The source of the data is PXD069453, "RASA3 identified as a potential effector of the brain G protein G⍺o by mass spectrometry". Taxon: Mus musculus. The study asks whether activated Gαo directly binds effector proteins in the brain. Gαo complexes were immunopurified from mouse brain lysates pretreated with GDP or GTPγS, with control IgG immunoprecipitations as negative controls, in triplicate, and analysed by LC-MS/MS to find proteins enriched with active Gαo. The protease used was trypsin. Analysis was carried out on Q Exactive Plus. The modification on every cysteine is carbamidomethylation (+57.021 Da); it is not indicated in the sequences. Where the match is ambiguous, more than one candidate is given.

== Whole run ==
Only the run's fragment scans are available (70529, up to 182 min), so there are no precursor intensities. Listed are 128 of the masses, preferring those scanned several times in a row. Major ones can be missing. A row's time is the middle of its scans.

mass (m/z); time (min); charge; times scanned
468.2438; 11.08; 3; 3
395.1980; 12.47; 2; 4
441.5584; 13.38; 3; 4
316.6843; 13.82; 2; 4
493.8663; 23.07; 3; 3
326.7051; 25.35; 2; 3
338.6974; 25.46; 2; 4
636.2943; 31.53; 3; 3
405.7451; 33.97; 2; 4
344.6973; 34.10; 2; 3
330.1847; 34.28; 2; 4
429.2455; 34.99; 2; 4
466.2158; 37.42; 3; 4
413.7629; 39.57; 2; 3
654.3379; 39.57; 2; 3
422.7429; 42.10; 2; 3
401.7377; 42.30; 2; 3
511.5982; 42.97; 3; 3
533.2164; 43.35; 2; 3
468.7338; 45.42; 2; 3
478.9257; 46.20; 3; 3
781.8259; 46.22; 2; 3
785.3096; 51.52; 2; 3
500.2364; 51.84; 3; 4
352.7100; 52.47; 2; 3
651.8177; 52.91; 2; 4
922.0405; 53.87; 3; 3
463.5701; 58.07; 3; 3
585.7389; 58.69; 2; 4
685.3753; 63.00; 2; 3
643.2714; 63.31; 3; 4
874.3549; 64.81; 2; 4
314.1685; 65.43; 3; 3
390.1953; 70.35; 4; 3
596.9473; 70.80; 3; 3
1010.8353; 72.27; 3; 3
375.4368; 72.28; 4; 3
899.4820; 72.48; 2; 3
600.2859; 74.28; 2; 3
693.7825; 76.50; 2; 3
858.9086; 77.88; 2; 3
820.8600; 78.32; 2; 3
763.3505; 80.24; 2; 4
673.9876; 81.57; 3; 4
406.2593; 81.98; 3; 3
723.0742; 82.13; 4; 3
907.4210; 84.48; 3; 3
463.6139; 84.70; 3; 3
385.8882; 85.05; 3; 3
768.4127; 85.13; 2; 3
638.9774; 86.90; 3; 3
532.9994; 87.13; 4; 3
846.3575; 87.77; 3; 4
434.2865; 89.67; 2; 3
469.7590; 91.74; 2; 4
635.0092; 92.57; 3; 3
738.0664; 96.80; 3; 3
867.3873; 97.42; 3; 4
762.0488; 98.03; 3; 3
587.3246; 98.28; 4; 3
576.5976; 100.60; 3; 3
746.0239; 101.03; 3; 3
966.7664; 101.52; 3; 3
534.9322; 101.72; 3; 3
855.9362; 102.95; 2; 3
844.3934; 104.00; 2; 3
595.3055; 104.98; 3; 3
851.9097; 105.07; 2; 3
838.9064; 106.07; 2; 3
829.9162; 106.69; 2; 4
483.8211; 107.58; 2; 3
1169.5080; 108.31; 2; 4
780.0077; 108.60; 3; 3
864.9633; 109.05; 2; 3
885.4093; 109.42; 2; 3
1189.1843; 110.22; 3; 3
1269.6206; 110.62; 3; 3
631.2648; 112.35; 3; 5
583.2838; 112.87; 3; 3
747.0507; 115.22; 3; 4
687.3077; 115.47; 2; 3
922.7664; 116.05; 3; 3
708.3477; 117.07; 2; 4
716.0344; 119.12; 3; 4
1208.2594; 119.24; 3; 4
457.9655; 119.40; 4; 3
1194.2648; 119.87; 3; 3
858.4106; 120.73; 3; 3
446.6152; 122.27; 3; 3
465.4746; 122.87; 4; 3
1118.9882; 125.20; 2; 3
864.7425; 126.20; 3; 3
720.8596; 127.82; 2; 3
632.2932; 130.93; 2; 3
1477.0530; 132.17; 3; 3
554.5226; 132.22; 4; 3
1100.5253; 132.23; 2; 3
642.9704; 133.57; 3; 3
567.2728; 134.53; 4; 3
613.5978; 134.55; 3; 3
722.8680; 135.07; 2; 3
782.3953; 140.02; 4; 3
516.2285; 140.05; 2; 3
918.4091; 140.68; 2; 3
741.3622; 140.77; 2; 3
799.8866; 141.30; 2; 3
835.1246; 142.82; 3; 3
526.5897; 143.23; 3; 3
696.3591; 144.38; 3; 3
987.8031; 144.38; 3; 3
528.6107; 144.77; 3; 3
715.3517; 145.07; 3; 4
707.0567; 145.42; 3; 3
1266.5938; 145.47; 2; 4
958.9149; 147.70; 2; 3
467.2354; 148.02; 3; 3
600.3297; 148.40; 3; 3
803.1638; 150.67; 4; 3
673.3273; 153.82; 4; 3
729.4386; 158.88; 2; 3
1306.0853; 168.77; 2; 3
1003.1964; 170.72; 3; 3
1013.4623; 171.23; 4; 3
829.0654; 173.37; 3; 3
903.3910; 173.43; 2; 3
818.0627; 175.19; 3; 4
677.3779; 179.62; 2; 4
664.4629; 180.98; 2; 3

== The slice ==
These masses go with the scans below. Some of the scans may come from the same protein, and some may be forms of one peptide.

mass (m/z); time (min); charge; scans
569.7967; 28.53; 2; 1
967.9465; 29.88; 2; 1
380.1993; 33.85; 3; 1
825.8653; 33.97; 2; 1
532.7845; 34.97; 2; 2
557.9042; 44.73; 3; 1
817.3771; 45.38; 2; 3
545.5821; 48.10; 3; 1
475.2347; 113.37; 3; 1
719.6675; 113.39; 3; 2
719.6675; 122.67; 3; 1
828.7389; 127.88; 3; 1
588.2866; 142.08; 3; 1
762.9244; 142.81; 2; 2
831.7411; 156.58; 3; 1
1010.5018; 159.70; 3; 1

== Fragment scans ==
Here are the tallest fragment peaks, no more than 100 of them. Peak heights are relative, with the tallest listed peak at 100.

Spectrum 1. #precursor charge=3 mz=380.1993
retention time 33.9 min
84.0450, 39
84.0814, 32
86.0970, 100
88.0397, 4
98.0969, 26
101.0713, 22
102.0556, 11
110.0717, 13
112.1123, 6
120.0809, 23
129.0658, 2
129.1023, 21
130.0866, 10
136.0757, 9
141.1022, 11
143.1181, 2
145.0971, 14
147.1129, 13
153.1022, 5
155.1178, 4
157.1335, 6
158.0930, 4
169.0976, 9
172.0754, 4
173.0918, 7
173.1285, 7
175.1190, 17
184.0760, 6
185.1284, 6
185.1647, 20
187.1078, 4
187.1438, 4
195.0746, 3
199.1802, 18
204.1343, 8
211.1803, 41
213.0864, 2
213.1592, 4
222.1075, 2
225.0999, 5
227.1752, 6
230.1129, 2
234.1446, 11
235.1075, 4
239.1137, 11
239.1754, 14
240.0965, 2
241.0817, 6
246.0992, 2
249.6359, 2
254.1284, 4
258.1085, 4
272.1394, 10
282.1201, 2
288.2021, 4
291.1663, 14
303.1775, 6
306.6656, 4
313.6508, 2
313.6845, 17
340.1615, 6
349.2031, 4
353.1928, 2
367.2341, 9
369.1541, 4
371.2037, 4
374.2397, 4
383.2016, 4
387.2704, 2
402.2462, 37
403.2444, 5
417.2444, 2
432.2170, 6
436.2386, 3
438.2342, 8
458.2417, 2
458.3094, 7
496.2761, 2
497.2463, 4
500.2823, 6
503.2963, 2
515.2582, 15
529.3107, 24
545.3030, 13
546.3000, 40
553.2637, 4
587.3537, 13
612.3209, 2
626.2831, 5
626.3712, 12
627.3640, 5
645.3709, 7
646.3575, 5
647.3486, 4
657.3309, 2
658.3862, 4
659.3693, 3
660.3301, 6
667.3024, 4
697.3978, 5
Fragment ions:
* 84.0450 = imm E-H2O
* 84.0814 = imm K-NH3
* 86.0970 = imm L/I
* 101.0713 = imm Q
* 102.0556 = imm E
* 110.0717 = imm H
* 112.1123 = a(1)
* 129.1023 = y(1)-H2O
* 130.0866 = y(1)-NH3
* 147.1129 = y(1)
* 211.1803 = a(2)
* 234.1446 = y(2)
* 239.1754 = b(2)
* 282.1201 = internal GSH
* 313.6508 = y(6)-NH3^2
* 353.1928 = y(3)-H2O
* 367.2341 = b(3)
* 369.1541 = internal GSHS
* 371.2037 = y(3)
* 496.2761 = b(4)
* 497.2463 = y(5)-H2O
* 515.2582 = y(5)
* 626.2831 = y(6)-NH3
Top candidate: [Delta:H(2)C(2)]-LVQEQGSHSK
Probability: 0.75

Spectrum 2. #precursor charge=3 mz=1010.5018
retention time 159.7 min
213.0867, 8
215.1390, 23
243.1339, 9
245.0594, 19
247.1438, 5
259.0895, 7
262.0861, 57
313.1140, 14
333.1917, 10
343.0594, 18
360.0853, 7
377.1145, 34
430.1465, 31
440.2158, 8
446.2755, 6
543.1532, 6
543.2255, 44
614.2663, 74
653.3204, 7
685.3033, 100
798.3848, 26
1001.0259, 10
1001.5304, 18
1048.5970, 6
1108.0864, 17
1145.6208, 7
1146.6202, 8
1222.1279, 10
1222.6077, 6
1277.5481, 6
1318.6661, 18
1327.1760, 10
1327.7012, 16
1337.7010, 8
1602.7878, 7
Fragment ions:
* 245.0594 = b(2)-NH3
* 262.0861 = b(2)
* 313.1140 = b(3)-CH4SO
* 333.1917 = y(2)
* 360.0853 = b(3)-NH3
* 377.1145 = b(3)
* 440.2158 = internal DPLN
* 446.2755 = y(3)
* 1001.0259 = y(17)^2
* 1001.5304 = y(17)^2+i
* 1048.5970 = y(8)
* 1145.6208 = y(9)-H2O
* 1146.6202 = y(9)-H2O+i
* 1222.1279 = y(21)^2
* 1318.6661 = y(23)-NH3^2
* 1327.1760 = y(23)^2
* 1337.7010 = y(11)
* 1602.7878 = y(13)
Top candidate: NM[Oxidation]DPLNDNVATLLHQSSDRFVAELWK
Probability: 0.90

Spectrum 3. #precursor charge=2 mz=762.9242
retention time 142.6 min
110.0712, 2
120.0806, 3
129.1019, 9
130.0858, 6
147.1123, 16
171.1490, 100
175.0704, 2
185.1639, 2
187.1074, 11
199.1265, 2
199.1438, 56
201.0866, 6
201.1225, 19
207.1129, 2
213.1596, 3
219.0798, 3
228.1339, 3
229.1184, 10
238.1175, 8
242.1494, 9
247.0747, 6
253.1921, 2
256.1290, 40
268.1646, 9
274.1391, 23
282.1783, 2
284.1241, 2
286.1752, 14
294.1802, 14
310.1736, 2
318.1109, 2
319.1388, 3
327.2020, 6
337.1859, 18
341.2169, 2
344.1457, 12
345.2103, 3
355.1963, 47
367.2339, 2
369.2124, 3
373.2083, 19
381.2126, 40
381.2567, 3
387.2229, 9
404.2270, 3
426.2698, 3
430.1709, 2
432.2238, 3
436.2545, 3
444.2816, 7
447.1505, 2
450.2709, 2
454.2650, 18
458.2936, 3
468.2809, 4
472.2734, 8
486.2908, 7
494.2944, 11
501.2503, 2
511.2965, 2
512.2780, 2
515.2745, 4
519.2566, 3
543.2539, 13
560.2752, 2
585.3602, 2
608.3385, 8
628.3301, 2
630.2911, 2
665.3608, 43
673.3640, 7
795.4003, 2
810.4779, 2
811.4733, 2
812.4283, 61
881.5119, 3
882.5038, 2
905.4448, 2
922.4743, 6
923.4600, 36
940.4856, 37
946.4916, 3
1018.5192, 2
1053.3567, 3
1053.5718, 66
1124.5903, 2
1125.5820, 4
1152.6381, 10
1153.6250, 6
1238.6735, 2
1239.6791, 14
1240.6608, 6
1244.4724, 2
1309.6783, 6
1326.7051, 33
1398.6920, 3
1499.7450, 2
Fragment ions:
* 120.0806 = imm F
* 129.1019 = y(1)-H2O
* 130.0858 = y(1)-NH3
* 147.1123 = y(1)
* 171.1490 = a(2)
* 175.0704 = internal SS
* 185.1639 = internal VL-CO
* 187.1074 = internal VS
* 199.1438 = b(2)
* 201.1225 = internal IS
* 213.1596 = internal VL
* 228.1339 = internal NI
* 242.1494 = internal LQ
* 256.1290 = internal VSS-H2O
* 268.1646 = b(3)-H2O
* 274.1391 = internal VSS
* 286.1752 = b(3)
* 294.1802 = y(2)
* 319.1388 = internal FGN
* 341.2169 = internal VLQ
* 345.2103 = a(4)
* 355.1963 = b(4)-H2O
* 373.2083 = b(4)
* 381.2126 = y(3)
* 387.2229 = internal SSVL
* 432.2238 = internal FGNI
* 444.2816 = a(5)
* 454.2650 = b(5)-H2O
* 472.2734 = b(5)
* 494.2944 = y(4)
* 585.3602 = b(6)
* 608.3385 = y(5)
* 665.3608 = y(6)
* 795.4003 = y(7)-NH3
* 812.4283 = y(7)
* 922.4743 = y(8)-H2O
* 923.4600 = y(8)-NH3
* 940.4856 = y(8)
* 1053.5718 = y(9)
* 1152.6381 = y(10)
* 1239.6791 = y(11)
* 1309.6783 = y(12)-NH3
* 1326.7051 = y(12)
Top candidate: VVSSVLQFGNISFK
Probability: 0.99

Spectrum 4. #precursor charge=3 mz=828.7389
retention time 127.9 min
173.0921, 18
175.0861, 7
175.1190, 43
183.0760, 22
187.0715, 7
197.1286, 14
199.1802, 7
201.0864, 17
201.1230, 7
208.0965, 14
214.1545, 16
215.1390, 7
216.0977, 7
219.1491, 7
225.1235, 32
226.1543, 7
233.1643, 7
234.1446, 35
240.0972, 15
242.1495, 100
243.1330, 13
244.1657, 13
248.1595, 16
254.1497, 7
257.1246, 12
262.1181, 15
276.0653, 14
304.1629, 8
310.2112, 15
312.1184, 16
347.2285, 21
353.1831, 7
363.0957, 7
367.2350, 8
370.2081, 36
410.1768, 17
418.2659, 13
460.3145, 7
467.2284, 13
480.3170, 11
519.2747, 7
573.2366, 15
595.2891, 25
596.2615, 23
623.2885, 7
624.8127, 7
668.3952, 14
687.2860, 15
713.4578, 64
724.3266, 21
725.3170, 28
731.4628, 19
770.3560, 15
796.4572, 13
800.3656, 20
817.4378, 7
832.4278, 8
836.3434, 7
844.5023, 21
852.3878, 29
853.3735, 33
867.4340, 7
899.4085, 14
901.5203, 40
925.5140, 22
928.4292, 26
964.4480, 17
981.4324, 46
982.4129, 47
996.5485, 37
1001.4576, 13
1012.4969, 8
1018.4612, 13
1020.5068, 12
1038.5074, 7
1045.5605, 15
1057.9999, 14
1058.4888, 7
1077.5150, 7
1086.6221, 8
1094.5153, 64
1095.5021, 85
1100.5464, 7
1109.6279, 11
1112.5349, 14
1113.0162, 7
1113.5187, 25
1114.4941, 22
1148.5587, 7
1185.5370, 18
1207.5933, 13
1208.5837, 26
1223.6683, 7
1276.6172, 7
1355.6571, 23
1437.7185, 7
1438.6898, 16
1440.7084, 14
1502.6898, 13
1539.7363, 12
Fragment ions:
* 175.1190 = y(1)
* 214.1545 = a(2)
* 225.1235 = b(2)-NH3
* 242.1495 = b(2)
* 304.1629 = y(2)
* 353.1831 = b(3)-NH3
* 370.2081 = b(3)
* 467.2284 = y(3)
* 596.2615 = y(4)
* 725.3170 = y(5)
* 836.3434 = y(6)-NH3
* 853.3735 = y(6)
* 982.4129 = y(7)
* 1001.4576 = y(15)^2
* 1057.9999 = y(16)^2
* 1095.5021 = y(8)
* 1112.5349 = b(9)-NH3
* 1113.0162 = y(17)-H2O^2
* 1113.5187 = y(17)-NH3^2
* 1208.5837 = y(9)
* 1276.6172 = b(10)
* 1355.6571 = y(10)
* 1438.6898 = y(11)-CH4SO
* 1502.6898 = y(11)
* 1539.7363 = y(12)-CH4SO
Top candidate: LQQLFNHTM[Oxidation]FILEQEEYQ[Deamidated]R
Probability: 0.90

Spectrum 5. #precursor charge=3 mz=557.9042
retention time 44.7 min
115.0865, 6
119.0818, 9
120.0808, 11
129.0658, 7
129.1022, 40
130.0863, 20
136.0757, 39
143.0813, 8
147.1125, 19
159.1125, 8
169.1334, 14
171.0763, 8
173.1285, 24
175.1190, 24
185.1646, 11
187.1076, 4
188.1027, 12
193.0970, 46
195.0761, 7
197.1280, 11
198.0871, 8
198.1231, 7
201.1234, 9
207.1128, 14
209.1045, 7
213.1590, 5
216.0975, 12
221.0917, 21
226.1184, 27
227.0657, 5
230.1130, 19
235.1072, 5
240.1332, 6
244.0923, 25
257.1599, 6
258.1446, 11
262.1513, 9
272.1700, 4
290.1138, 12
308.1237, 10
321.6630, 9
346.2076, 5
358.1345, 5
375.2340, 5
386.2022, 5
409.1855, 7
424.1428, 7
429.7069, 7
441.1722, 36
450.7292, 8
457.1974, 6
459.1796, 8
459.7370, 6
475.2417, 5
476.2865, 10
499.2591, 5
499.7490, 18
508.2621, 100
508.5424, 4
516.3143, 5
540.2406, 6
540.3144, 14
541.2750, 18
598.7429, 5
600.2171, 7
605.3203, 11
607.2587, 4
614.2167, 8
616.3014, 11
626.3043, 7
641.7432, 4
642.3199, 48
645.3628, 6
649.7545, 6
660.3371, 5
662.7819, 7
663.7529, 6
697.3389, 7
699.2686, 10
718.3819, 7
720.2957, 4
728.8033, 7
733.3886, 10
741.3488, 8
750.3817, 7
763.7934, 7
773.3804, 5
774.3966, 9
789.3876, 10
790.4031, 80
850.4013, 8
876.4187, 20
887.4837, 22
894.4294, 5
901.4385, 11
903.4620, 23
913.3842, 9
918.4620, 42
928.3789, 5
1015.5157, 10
Fragment ions:
* 129.1022 = y(1)-H2O
* 130.0863 = y(1)-NH3
* 147.1125 = y(1)
* 188.1027 = a(2)
* 198.0871 = b(2)-H2O
* 216.0975 = b(2)
* 257.1599 = y(2)-H2O
* 258.1446 = y(2)-NH3
* 346.2076 = y(3)
* 441.1722 = b(4)-H2O
* 459.1796 = b(4)
* 598.7429 = y(11)-NH3^2
* 607.2587 = y(11)^2
* 662.7819 = y(12)-NH3^2
* 720.2957 = y(13)-NH3^2
* 728.8033 = y(13)^2
Top candidate: NTDQASMPENTVAQK with a calcium ion in place of two protons (+37.947 Da) (unlocalised)
Probability: 0.30

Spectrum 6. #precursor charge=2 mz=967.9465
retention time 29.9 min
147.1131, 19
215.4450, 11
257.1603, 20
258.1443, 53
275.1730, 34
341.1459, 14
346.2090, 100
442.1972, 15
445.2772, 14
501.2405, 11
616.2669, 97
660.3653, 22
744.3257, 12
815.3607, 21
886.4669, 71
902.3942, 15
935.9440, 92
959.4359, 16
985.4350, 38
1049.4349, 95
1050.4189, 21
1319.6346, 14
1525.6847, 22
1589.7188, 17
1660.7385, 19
Fragment ions:
* 147.1131 = y(1)
* 257.1603 = y(2)-H2O
* 258.1443 = y(2)-NH3
* 275.1730 = y(2)
* 341.1459 = internal PEN
* 346.2090 = y(3)
* 442.1972 = internal PENT
* 445.2772 = y(4)
* 501.2405 = b(4)
* 616.2669 = b(5)
* 660.3653 = y(6)
* 744.3257 = b(6)
* 815.3607 = b(7)
* 886.4669 = y(8)
* 902.3942 = b(8)
* 935.9440 = prec-CH4SO^2
* 959.4359 = prec-NH3^2
* 985.4350 = b(9)-CH4SO
* 1049.4349 = b(9)
* 1319.6346 = y(12)
* 1525.6847 = b(14)-CH4SO
* 1660.7385 = b(15)
Top candidate: ERNTDQASM[Oxidation]PENTVAQK
Probability: 0.99

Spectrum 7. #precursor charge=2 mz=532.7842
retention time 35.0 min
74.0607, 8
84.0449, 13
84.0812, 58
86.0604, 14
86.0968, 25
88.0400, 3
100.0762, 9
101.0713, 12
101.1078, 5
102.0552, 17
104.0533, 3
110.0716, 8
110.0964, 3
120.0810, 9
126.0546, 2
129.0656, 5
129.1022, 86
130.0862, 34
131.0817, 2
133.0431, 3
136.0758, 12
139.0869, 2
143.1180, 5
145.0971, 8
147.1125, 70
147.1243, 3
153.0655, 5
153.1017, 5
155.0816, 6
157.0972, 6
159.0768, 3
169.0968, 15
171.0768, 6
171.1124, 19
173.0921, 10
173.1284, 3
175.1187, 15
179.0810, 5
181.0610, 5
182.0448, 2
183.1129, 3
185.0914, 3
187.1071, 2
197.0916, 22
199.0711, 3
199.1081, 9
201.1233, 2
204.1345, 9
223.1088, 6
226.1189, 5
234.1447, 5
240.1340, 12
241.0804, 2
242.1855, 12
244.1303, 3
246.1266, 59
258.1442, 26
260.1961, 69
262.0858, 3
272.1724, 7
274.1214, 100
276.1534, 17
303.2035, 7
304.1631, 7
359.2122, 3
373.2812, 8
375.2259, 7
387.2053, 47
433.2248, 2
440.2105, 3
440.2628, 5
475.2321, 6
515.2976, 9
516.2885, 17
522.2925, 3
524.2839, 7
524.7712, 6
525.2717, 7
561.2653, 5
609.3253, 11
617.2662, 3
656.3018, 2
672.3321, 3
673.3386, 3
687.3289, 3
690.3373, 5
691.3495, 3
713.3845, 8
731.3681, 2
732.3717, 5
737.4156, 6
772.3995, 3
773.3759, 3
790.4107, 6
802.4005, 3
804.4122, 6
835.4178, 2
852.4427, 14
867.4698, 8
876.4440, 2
Fragment ions:
* 74.0607 = imm T
* 84.0449 = imm E-H2O
* 84.0812 = imm K-NH3
* 88.0400 = imm D
* 101.1078 = imm K
* 102.0552 = imm E
* 120.0810 = imm F
* 129.1022 = y(1)-H2O
* 130.0862 = y(1)-NH3
* 147.1125 = y(1)
* 171.1124 = a(2)
* 199.1081 = b(2)
* 258.1442 = y(2)-H2O
* 276.1534 = y(2)
* 375.2259 = y(3)
* 522.2925 = y(4)
* 525.2717 = b(5)-H2O
* 672.3321 = b(6)-H2O
* 690.3373 = b(6)
* 772.3995 = b(7)-NH3
Top candidate: [Delta:H(2)C(2)]-ATDKTFVEK
Probability: 0.65

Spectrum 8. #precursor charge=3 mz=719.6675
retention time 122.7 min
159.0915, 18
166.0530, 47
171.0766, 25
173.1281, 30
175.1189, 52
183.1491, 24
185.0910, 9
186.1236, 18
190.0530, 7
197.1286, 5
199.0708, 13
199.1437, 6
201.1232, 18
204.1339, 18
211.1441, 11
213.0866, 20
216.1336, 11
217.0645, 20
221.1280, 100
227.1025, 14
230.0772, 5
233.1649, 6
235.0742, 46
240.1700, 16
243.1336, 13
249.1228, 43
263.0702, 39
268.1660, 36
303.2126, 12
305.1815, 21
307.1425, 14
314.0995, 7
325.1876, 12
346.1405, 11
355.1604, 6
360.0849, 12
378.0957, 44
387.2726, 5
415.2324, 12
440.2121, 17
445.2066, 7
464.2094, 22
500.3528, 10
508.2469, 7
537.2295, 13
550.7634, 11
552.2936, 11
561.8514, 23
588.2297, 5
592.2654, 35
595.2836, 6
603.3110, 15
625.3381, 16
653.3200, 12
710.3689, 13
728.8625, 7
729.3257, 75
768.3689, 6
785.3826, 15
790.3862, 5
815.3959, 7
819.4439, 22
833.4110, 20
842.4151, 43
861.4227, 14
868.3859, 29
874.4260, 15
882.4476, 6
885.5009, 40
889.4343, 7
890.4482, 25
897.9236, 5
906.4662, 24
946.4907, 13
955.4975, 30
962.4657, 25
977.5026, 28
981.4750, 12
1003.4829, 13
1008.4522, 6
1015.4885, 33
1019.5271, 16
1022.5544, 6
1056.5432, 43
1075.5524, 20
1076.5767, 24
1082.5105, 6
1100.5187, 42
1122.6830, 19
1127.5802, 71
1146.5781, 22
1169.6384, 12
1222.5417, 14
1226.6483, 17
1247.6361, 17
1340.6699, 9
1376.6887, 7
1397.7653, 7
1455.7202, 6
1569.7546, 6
Fragment ions:
* 175.1189 = y(1)
* 199.0708 = b(2)-CH4SO
* 235.0742 = a(2)
* 263.0702 = b(2)
* 314.0995 = b(3)-CH4SO
* 325.1876 = internal PLN
* 360.0849 = b(3)-H2O
* 378.0957 = b(3)
* 440.2121 = internal DPLN
* 464.2094 = y(4)
* 588.2297 = b(5)
* 592.2654 = y(5)
* 653.3200 = internal PLNDNV
* 729.3257 = y(6)
* 785.3826 = y(14)^2
* 833.4110 = y(15)-NH3^2
* 842.4151 = y(7)
* 890.4482 = y(16)^2
* 955.4975 = y(8)
* 1056.5432 = y(9)
* 1127.5802 = y(10)
* 1226.6483 = y(11)
* 1340.6699 = y(12)
* 1455.7202 = y(13)
* 1569.7546 = y(14)
Top candidate: N[Deamidated]M[Oxidation]DPLNDNVATLLHQSSDR
Probability: 0.99

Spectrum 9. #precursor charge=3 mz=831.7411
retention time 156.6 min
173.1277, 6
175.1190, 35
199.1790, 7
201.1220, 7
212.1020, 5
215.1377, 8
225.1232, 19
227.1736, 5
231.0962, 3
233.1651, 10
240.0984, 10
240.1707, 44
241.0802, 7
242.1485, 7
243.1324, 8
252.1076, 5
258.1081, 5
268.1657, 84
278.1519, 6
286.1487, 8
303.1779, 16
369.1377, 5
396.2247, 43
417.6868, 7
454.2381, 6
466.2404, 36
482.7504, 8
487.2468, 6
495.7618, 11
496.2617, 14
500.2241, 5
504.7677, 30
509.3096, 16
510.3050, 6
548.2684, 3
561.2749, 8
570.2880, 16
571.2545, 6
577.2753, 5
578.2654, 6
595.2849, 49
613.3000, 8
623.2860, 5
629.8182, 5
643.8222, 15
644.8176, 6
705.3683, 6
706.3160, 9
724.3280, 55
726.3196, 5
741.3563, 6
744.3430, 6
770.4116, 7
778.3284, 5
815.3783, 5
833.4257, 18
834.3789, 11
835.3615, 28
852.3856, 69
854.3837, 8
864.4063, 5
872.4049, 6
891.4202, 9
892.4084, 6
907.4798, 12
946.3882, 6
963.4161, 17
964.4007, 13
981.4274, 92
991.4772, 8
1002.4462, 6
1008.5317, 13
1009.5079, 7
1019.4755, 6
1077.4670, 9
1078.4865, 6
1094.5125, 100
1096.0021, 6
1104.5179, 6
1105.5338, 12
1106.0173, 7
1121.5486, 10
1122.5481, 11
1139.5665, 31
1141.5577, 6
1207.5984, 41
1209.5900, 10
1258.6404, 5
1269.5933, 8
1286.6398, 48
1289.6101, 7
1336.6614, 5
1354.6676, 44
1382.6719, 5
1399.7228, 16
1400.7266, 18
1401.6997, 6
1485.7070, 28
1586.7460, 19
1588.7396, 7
Fragment ions:
* 175.1190 = y(1)
* 199.1790 = internal IL-CO
* 215.1377 = internal LE-CO
* 225.1232 = internal LE-H2O
* 227.1736 = internal IL
* 240.0984 = internal EQ-H2O
* 240.1707 = a(2)
* 242.1485 = internal QL
* 243.1324 = internal LE
* 252.1076 = internal NH
* 258.1081 = internal EQ
* 268.1657 = b(2)
* 286.1487 = y(2)-NH3
* 303.1779 = y(2)
* 396.2247 = b(3)
* 417.6868 = y(6)-H2O^2
* 466.2404 = y(3)
* 495.7618 = b(8)-H2O^2
* 500.2241 = internal FNHT
* 504.7677 = b(8)^2
* 509.3096 = b(4)
* 570.2880 = b(9)^2
* 577.2753 = y(4)-H2O
* 595.2849 = y(4)
* 643.8222 = b(10)^2
* 706.3160 = y(5)-H2O
* 724.3280 = y(5)
* 834.3789 = y(6)-H2O
* 835.3615 = y(6)-NH3
* 852.3856 = y(6)
* 907.4798 = b(7)
* 963.4161 = y(7)-H2O
* 964.4007 = y(7)-NH3
* 981.4274 = y(7)
* 1008.5317 = b(8)
* 1094.5125 = y(8)
* 1121.5486 = b(9)-H2O
* 1122.5481 = b(9)-NH3
* 1139.5665 = b(9)
* 1207.5984 = y(9)
* 1258.6404 = a(10)
* 1286.6398 = b(10)
* 1336.6614 = y(10)-H2O
* 1354.6676 = y(10)
* 1399.7228 = b(11)
* 1400.7266 = b(11)+i
* 1485.7070 = y(11)
* 1586.7460 = y(12)
Top candidate: [Delta:H(2)C(2)]-LQQLFNHTMFILEQEEYQR
Probability: 0.75

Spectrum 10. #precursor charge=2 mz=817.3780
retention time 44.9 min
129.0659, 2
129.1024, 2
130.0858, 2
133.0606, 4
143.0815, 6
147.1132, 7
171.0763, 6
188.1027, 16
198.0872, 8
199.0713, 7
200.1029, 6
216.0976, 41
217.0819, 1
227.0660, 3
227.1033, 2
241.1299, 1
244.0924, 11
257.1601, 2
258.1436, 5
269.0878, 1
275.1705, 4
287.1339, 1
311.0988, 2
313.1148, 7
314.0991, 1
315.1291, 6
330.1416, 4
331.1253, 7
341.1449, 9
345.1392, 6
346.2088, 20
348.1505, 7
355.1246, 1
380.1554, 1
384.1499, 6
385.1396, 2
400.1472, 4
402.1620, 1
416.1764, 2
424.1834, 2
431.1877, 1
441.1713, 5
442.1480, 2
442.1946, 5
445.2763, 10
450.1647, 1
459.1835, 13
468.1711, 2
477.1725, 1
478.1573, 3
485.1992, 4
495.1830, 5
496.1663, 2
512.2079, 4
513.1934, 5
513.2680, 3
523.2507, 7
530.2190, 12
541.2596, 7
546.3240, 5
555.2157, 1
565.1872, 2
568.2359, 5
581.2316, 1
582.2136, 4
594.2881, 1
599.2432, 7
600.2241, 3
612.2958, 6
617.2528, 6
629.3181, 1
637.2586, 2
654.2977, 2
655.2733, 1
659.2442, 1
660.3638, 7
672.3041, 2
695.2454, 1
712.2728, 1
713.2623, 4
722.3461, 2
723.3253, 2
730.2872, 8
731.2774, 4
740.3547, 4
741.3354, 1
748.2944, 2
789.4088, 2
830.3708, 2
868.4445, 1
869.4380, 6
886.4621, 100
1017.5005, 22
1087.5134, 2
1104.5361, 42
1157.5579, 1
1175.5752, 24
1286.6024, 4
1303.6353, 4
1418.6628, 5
Against scan 6, this peptide measures about 301.14 Da lighter. Shared peaks include that scan's y(1), y(2), y(3), y(4), y(6) and y(8). Shifted by that mass: that scan's b(9) to 748.2944 (b(7) here).
Fragment ions:
* 129.1024 = y(1)-H2O
* 130.0858 = y(1)-NH3
* 147.1132 = y(1)
* 188.1027 = a(2)
* 198.0872 = b(2)-H2O
* 199.0713 = b(2)-NH3
* 200.1029 = internal QA
* 216.0976 = b(2)
* 217.0819 = internal TD
* 227.1033 = internal PE
* 244.0924 = internal DQ
* 257.1601 = y(2)-H2O
* 258.1436 = y(2)-NH3
* 275.1705 = y(2)
* 287.1339 = internal QAS
* 313.1148 = b(3)-H2O
* 314.0991 = b(3)-NH3
* 315.1291 = internal DQA
* 331.1253 = b(3)
* 341.1449 = internal PEN
* 345.1392 = internal TDQ
* 346.2088 = y(3)
* 402.1620 = internal DQAS
* 416.1764 = internal TDQA
* 431.1877 = a(4)
* 441.1713 = b(4)-H2O
* 442.1946 = internal PENT
* 445.2763 = y(4)
* 459.1835 = b(4)
* 512.2079 = b(5)-H2O
* 513.1934 = b(5)-NH3
* 530.2190 = b(5)
* 541.2596 = internal PENTV
* 546.3240 = y(5)
* 599.2432 = b(6)-H2O
* 600.2241 = b(6)-NH3
* 612.2958 = internal PENTVA
* 617.2528 = b(6)
* 660.3638 = y(6)
* 730.2872 = b(7)-H2O
* 748.2944 = b(7)
* 789.4088 = y(7)
* 868.4445 = y(8)-H2O
* 869.4380 = y(8)-NH3
* 886.4621 = y(8)
* 1017.5005 = y(9)
* 1087.5134 = y(10)-NH3
* 1104.5361 = y(10)
* 1157.5579 = y(11)-H2O
* 1175.5752 = y(11)
* 1286.6024 = y(12)-NH3
* 1303.6353 = y(12)
* 1418.6628 = y(13)
Top candidate: NTDQASMPENTVAQK
Probability: 0.99

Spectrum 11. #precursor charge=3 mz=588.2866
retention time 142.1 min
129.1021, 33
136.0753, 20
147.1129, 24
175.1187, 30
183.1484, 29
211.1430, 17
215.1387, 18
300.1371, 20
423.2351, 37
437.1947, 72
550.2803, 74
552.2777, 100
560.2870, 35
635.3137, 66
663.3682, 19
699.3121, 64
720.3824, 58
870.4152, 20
Fragment ions:
* 175.1187 = y(1)
* 300.1371 = b(2)
* 423.2351 = y(3)
* 437.1947 = b(3)
* 550.2803 = b(4)
* 552.2777 = y(4)
* 635.3137 = y(5)-CH4SO
* 663.3682 = b(5)
* 699.3121 = y(5)
* 720.3824 = b(6)
Top candidate: [Delta:H(2)C(2)]-LCHLLGMNVM[Oxidation]EFTR
Probability: 0.90

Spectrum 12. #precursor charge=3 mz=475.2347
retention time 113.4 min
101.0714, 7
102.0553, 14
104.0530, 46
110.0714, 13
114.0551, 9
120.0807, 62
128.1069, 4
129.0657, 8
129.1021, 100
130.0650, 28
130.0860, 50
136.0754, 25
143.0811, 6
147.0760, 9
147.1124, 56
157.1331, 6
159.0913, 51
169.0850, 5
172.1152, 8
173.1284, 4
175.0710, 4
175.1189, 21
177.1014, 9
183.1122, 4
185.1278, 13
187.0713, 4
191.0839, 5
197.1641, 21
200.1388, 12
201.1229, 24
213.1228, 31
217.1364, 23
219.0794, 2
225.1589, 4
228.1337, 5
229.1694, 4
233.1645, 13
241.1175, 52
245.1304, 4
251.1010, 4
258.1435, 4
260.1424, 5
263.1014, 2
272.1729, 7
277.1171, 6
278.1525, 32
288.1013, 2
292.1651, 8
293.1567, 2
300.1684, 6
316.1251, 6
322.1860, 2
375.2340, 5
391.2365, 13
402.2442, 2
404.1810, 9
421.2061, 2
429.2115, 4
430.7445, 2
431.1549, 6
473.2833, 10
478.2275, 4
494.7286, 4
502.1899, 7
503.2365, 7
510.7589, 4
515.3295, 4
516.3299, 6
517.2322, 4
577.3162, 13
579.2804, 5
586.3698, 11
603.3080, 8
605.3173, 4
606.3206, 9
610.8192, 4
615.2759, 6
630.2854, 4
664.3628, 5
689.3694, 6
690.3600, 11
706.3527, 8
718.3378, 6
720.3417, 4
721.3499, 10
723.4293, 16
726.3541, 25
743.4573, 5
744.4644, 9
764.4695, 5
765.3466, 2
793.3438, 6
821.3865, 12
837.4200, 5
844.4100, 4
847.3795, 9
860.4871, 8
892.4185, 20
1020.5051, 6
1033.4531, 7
Fragment ions:
* 102.0553 = imm E
* 104.0530 = imm M
* 129.1021 = y(1)-H2O
* 130.0860 = y(1)-NH3
* 136.0754 = imm Y
* 147.1124 = y(1)
* 159.0913 = imm W
* 213.1228 = a(2)
* 241.1175 = b(2)
* 260.1424 = y(2)-H2O
* 278.1525 = y(2)
* 293.1567 = b(5)-H2O^2
* 391.2365 = y(3)
* 404.1810 = b(3)
* 429.2115 = internal EWL
* 431.1549 = internal DEW
* 478.2275 = internal DYKA
* 502.1899 = internal ADEW
* 510.7589 = y(8)^2
* 517.2322 = b(8)^2
* 577.3162 = y(4)
* 603.3080 = b(5)
* 630.2854 = b(10)-H2O^2
* 706.3527 = y(5)
* 718.3378 = b(6)
* 821.3865 = y(6)
* 847.3795 = b(7)
* 892.4185 = y(7)
* 1020.5051 = y(8)
* 1033.4531 = b(8)
Top candidate: [Delta:H(2)C(2)]-VDYKADEWLMK
Probability: 0.85

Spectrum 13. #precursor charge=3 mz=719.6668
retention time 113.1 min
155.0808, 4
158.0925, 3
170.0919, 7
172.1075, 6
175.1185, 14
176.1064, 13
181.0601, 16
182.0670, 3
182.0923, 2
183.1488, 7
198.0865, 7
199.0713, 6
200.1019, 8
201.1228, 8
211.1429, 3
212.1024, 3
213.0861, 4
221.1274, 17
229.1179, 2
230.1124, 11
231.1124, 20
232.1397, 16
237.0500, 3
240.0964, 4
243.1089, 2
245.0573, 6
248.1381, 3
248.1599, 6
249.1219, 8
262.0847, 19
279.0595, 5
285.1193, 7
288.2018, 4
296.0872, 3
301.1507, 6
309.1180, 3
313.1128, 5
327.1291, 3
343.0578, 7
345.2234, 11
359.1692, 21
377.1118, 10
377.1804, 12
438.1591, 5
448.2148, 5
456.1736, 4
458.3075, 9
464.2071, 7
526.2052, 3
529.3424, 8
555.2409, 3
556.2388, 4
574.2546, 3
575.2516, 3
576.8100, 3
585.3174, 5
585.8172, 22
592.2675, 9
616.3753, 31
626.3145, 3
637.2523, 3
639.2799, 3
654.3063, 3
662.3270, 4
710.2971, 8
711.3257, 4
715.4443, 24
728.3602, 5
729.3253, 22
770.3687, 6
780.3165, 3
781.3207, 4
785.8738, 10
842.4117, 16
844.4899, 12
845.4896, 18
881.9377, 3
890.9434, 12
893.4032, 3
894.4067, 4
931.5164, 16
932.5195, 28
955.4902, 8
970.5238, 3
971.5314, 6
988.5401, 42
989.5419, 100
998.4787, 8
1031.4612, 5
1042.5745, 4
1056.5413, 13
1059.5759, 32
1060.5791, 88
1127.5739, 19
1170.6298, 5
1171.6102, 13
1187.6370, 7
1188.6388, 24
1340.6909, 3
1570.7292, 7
Same precursor as scan 8, but 10 min earlier. A modification may sit on another residue here, which would move the fragments between the two sites. Recurring here: that scan's y(4), y(5), y(6), y(7), y(8), y(9), y(10) and y(12).
Fragment ions:
* 158.0925 = y(1)-NH3
* 175.1185 = y(1)
* 198.0865 = b(2)-CH4SO
* 245.0573 = b(2)-NH3
* 262.0847 = b(2)
* 313.1128 = b(3)-CH4SO
* 359.1692 = y(3)-H2O
* 377.1118 = b(3)
* 377.1804 = y(3)
* 464.2071 = y(4)
* 555.2409 = internal PLN[Deamidated]DN
* 574.2546 = y(5)-H2O
* 592.2675 = y(5)
* 654.3063 = internal PLN[Deamidated]DNV
* 728.3602 = y(13)^2
* 729.3253 = y(6)
* 785.8738 = y(14)^2
* 842.4117 = y(7)
* 881.9377 = y(16)-H2O^2
* 890.9434 = y(16)^2
* 955.4902 = y(8)
* 1056.5413 = y(9)
* 1127.5739 = y(10)
* 1340.6909 = y(12)
* 1570.7292 = y(14)
Top candidate: NM[Oxidation]DPLN[Deamidated]DNVATLLHQSSDR
Probability: 0.98

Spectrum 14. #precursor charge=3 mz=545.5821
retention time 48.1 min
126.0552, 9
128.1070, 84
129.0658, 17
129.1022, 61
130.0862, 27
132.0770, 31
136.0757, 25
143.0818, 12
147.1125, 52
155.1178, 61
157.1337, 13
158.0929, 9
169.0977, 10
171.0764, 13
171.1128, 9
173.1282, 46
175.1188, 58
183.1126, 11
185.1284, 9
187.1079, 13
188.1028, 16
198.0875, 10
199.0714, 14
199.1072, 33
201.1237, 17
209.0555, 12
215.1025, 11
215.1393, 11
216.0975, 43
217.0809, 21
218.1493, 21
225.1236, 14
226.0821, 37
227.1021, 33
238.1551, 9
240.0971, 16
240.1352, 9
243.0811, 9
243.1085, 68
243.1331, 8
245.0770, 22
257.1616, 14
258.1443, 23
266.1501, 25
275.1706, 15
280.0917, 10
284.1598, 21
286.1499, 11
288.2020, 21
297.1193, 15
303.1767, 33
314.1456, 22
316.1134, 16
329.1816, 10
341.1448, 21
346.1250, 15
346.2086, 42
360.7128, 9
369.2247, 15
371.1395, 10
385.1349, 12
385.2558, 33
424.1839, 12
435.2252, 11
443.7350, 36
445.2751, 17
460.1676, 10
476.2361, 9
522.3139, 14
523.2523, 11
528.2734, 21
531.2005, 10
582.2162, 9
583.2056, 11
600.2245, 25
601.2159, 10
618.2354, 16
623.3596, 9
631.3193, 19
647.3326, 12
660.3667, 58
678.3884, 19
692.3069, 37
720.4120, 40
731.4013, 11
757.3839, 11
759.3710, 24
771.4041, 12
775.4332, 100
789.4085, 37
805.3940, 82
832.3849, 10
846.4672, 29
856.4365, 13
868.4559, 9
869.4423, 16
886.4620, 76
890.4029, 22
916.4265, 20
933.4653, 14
Against scan 10, the neutral mass is about 0.98 Da heavier. Shared peaks include that scan's b(2), y(1), y(2), y(3), y(4), y(6), y(7) and y(8). Shifted by that mass: that scan's b(4) to 460.1676, b(5) to 531.2005, b(6) to 618.2354.
Fragment ions:
* 129.1022 = y(1)-H2O
* 130.0862 = y(1)-NH3
* 147.1125 = y(1)
* 188.1028 = a(2)
* 198.0875 = b(2)-H2O
* 199.0714 = b(2)-NH3
* 216.0975 = b(2)
* 257.1616 = y(2)-H2O
* 258.1443 = y(2)-NH3
* 275.1706 = y(2)
* 316.1134 = internal DQ[Deamidated]A
* 329.1816 = y(3)-NH3
* 341.1448 = internal PEN
* 346.1250 = internal TDQ[Deamidated]
* 346.2086 = y(3)
* 435.2252 = y(8)-NH3^2
* 443.7350 = y(8)^2
* 445.2751 = y(4)
* 460.1676 = b(4)
* 531.2005 = b(5)
* 600.2245 = b(6)-H2O
* 618.2354 = b(6)
* 660.3667 = y(6)
* 771.4041 = y(7)-H2O
* 789.4085 = y(7)
* 868.4559 = y(8)-H2O
* 869.4423 = y(8)-NH3
* 886.4620 = y(8)
Top candidate: NTDQ[Deamidated]ASMPENTVAQK
Probability: 0.70
Other candidates: N[Deamidated]TDQASMPENTVAQK 0.25
Localization is not certain.

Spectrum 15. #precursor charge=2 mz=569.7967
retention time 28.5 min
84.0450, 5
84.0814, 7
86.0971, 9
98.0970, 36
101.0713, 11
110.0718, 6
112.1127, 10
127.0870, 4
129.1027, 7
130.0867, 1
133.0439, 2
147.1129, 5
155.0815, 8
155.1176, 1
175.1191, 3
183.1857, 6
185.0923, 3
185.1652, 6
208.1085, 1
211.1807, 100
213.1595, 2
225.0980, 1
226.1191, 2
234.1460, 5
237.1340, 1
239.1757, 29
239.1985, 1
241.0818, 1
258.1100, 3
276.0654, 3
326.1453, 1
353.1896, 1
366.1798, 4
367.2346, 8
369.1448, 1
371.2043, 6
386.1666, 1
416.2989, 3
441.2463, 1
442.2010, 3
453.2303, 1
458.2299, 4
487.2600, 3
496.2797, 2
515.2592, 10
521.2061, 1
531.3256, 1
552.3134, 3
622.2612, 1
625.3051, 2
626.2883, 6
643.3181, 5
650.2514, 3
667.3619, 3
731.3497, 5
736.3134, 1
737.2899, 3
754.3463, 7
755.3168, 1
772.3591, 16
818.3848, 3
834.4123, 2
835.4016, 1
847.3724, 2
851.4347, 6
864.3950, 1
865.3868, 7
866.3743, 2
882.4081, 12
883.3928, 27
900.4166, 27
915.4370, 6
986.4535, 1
Fragment ions:
* 84.0450 = imm E-H2O
* 84.0814 = imm K-NH3
* 86.0971 = imm L/I
* 101.0713 = imm Q
* 110.0718 = imm H
* 112.1127 = a(1)
* 129.1027 = y(1)-H2O
* 130.0867 = y(1)-NH3
* 147.1129 = y(1)
* 211.1807 = a(2)
* 225.0980 = internal SH
* 234.1460 = y(2)
* 239.1757 = b(2)
* 258.1100 = internal QE
* 353.1896 = y(3)-H2O
* 367.2346 = b(3)
* 371.2043 = y(3)
* 386.1666 = internal QEQ
* 442.2010 = y(8)-NH3^2
* 453.2303 = b(8)^2
* 458.2299 = y(4)
* 496.2797 = b(4)
* 515.2592 = y(5)
* 625.3051 = y(6)-H2O
* 626.2883 = y(6)-NH3
* 643.3181 = y(6)
* 754.3463 = y(7)-H2O
* 772.3591 = y(7)
* 882.4081 = y(8)-H2O
* 883.3928 = y(8)-NH3
* 900.4166 = y(8)
Top candidate: [Delta:H(2)C(2)]-LVQEQGSHSK
Probability: 0.85

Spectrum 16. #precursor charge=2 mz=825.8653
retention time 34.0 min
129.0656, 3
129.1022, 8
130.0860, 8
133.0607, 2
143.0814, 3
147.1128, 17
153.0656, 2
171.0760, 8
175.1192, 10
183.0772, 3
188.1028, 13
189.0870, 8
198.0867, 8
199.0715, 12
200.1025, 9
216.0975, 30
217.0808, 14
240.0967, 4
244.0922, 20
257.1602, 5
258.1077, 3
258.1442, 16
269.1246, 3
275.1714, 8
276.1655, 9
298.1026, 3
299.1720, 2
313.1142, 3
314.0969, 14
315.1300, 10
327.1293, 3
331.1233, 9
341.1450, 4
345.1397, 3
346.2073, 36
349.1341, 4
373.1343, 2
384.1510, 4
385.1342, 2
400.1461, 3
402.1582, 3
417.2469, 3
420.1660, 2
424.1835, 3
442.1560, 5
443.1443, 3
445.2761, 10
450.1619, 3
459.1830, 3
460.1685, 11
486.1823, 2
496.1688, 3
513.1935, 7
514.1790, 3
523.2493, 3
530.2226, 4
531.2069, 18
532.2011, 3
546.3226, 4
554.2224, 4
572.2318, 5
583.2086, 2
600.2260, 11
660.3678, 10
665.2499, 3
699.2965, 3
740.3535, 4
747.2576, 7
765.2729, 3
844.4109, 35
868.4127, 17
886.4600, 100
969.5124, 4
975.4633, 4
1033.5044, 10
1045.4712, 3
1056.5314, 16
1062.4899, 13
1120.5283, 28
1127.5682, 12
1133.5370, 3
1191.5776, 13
Against scan 10, this peptide measures about 16.97 Da heavier. Shared peaks include scan 10's b(3), y(1), y(2), y(3), y(4), y(5), y(6) and y(8). Moved by the same mass: that scan's b(7) to 765.2729.
Fragment ions:
* 129.1022 = y(1)-H2O
* 130.0860 = y(1)-NH3
* 147.1128 = y(1)
* 188.1028 = a(2)
* 189.0870 = internal TD-CO
* 198.0867 = b(2)-H2O
* 199.0715 = b(2)-NH3
* 200.1025 = internal AQ
* 216.0975 = b(2)
* 217.0808 = internal TD
* 244.0922 = internal EN
* 257.1602 = y(2)-H2O
* 258.1442 = y(2)-NH3
* 275.1714 = y(2)
* 299.1720 = internal VAQ
* 313.1142 = b(3)-H2O
* 314.0969 = b(3)-NH3
* 327.1293 = internal ENT-H2O
* 331.1233 = b(3)
* 341.1450 = internal PEN
* 345.1397 = internal ENT
* 346.2073 = y(3)
* 442.1560 = b(4)-H2O
* 443.1443 = b(4)-NH3
* 445.2761 = y(4)
* 460.1685 = b(4)
* 513.1935 = b(5)-H2O
* 514.1790 = b(5)-NH3
* 531.2069 = b(5)
* 546.3226 = y(5)
* 600.2260 = b(6)-H2O
* 660.3678 = y(6)
* 747.2576 = b(7)-H2O
* 765.2729 = b(7)
* 886.4600 = y(8)
* 1033.5044 = y(9)
* 1056.5314 = y(10)-CH4SO
* 1120.5283 = y(10)
* 1127.5682 = y(11)-CH4SO
* 1191.5776 = y(11)
Top candidate: NTDQ[Deamidated]ASM[Oxidation]PENTVAQK
Probability: 0.98

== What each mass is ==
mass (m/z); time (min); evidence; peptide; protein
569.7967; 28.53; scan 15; [Delta:H(2)C(2)]-LVQEQGSHSK; Myh10
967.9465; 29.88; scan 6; ERNTDQASM[Oxidation]PENTVAQK; Myh10
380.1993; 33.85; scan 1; [Delta:H(2)C(2)]-LVQEQGSHSK (uncertain); Myh10, if the peptide is right
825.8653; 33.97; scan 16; NTDQ[Deamidated]ASM[Oxidation]PENTVAQK; Myh10
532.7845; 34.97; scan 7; [Delta:H(2)C(2)]-ATDKTFVEK (uncertain); Myh10, if the peptide is right
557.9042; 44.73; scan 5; NTDQASMPENTVAQK with a calcium ion in place of two protons (+37.947 Da); the site is not settled (only a guess); Myh10, if the peptide is right
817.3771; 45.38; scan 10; NTDQASMPENTVAQK; Myh10
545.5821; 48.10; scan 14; NTDQ[Deamidated]ASMPENTVAQK (site uncertain); Myh10
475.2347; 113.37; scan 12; [Delta:H(2)C(2)]-VDYKADEWLMK; Myh10 (or a close relative)
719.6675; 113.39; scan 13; NM[Oxidation]DPLN[Deamidated]DNVATLLHQSSDR; Myh10
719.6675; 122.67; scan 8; N[Deamidated]M[Oxidation]DPLNDNVATLLHQSSDR; Myh10
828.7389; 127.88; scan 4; LQQLFNHTM[Oxidation]FILEQEEYQ[Deamidated]R; Myh10 (or a close relative)
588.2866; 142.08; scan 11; [Delta:H(2)C(2)]-LCHLLGMNVM[Oxidation]EFTR; Myh10
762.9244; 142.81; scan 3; VVSSVLQFGNISFK; Myh10
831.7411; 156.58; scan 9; [Delta:H(2)C(2)]-LQQLFNHTMFILEQEEYQR (uncertain); Myh10 (or a close relative), if the peptide is right
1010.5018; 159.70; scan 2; NM[Oxidation]DPLNDNVATLLHQSSDRFVAELWK; Myh10

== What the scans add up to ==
- Scans 2, 3, 4, 6, 8, 10, 11, 12, 13, 14, 15 and 16: 9 peptides of Myosin-10 (Myh10, Q61879). These scans cover residues 349-362, 364-394, 483-501, 553-562 and 584-620 of its 1976 residues. 2 of the peptides could also come from a close relative. Scans 1, 5, 7 and 9 may belong here too.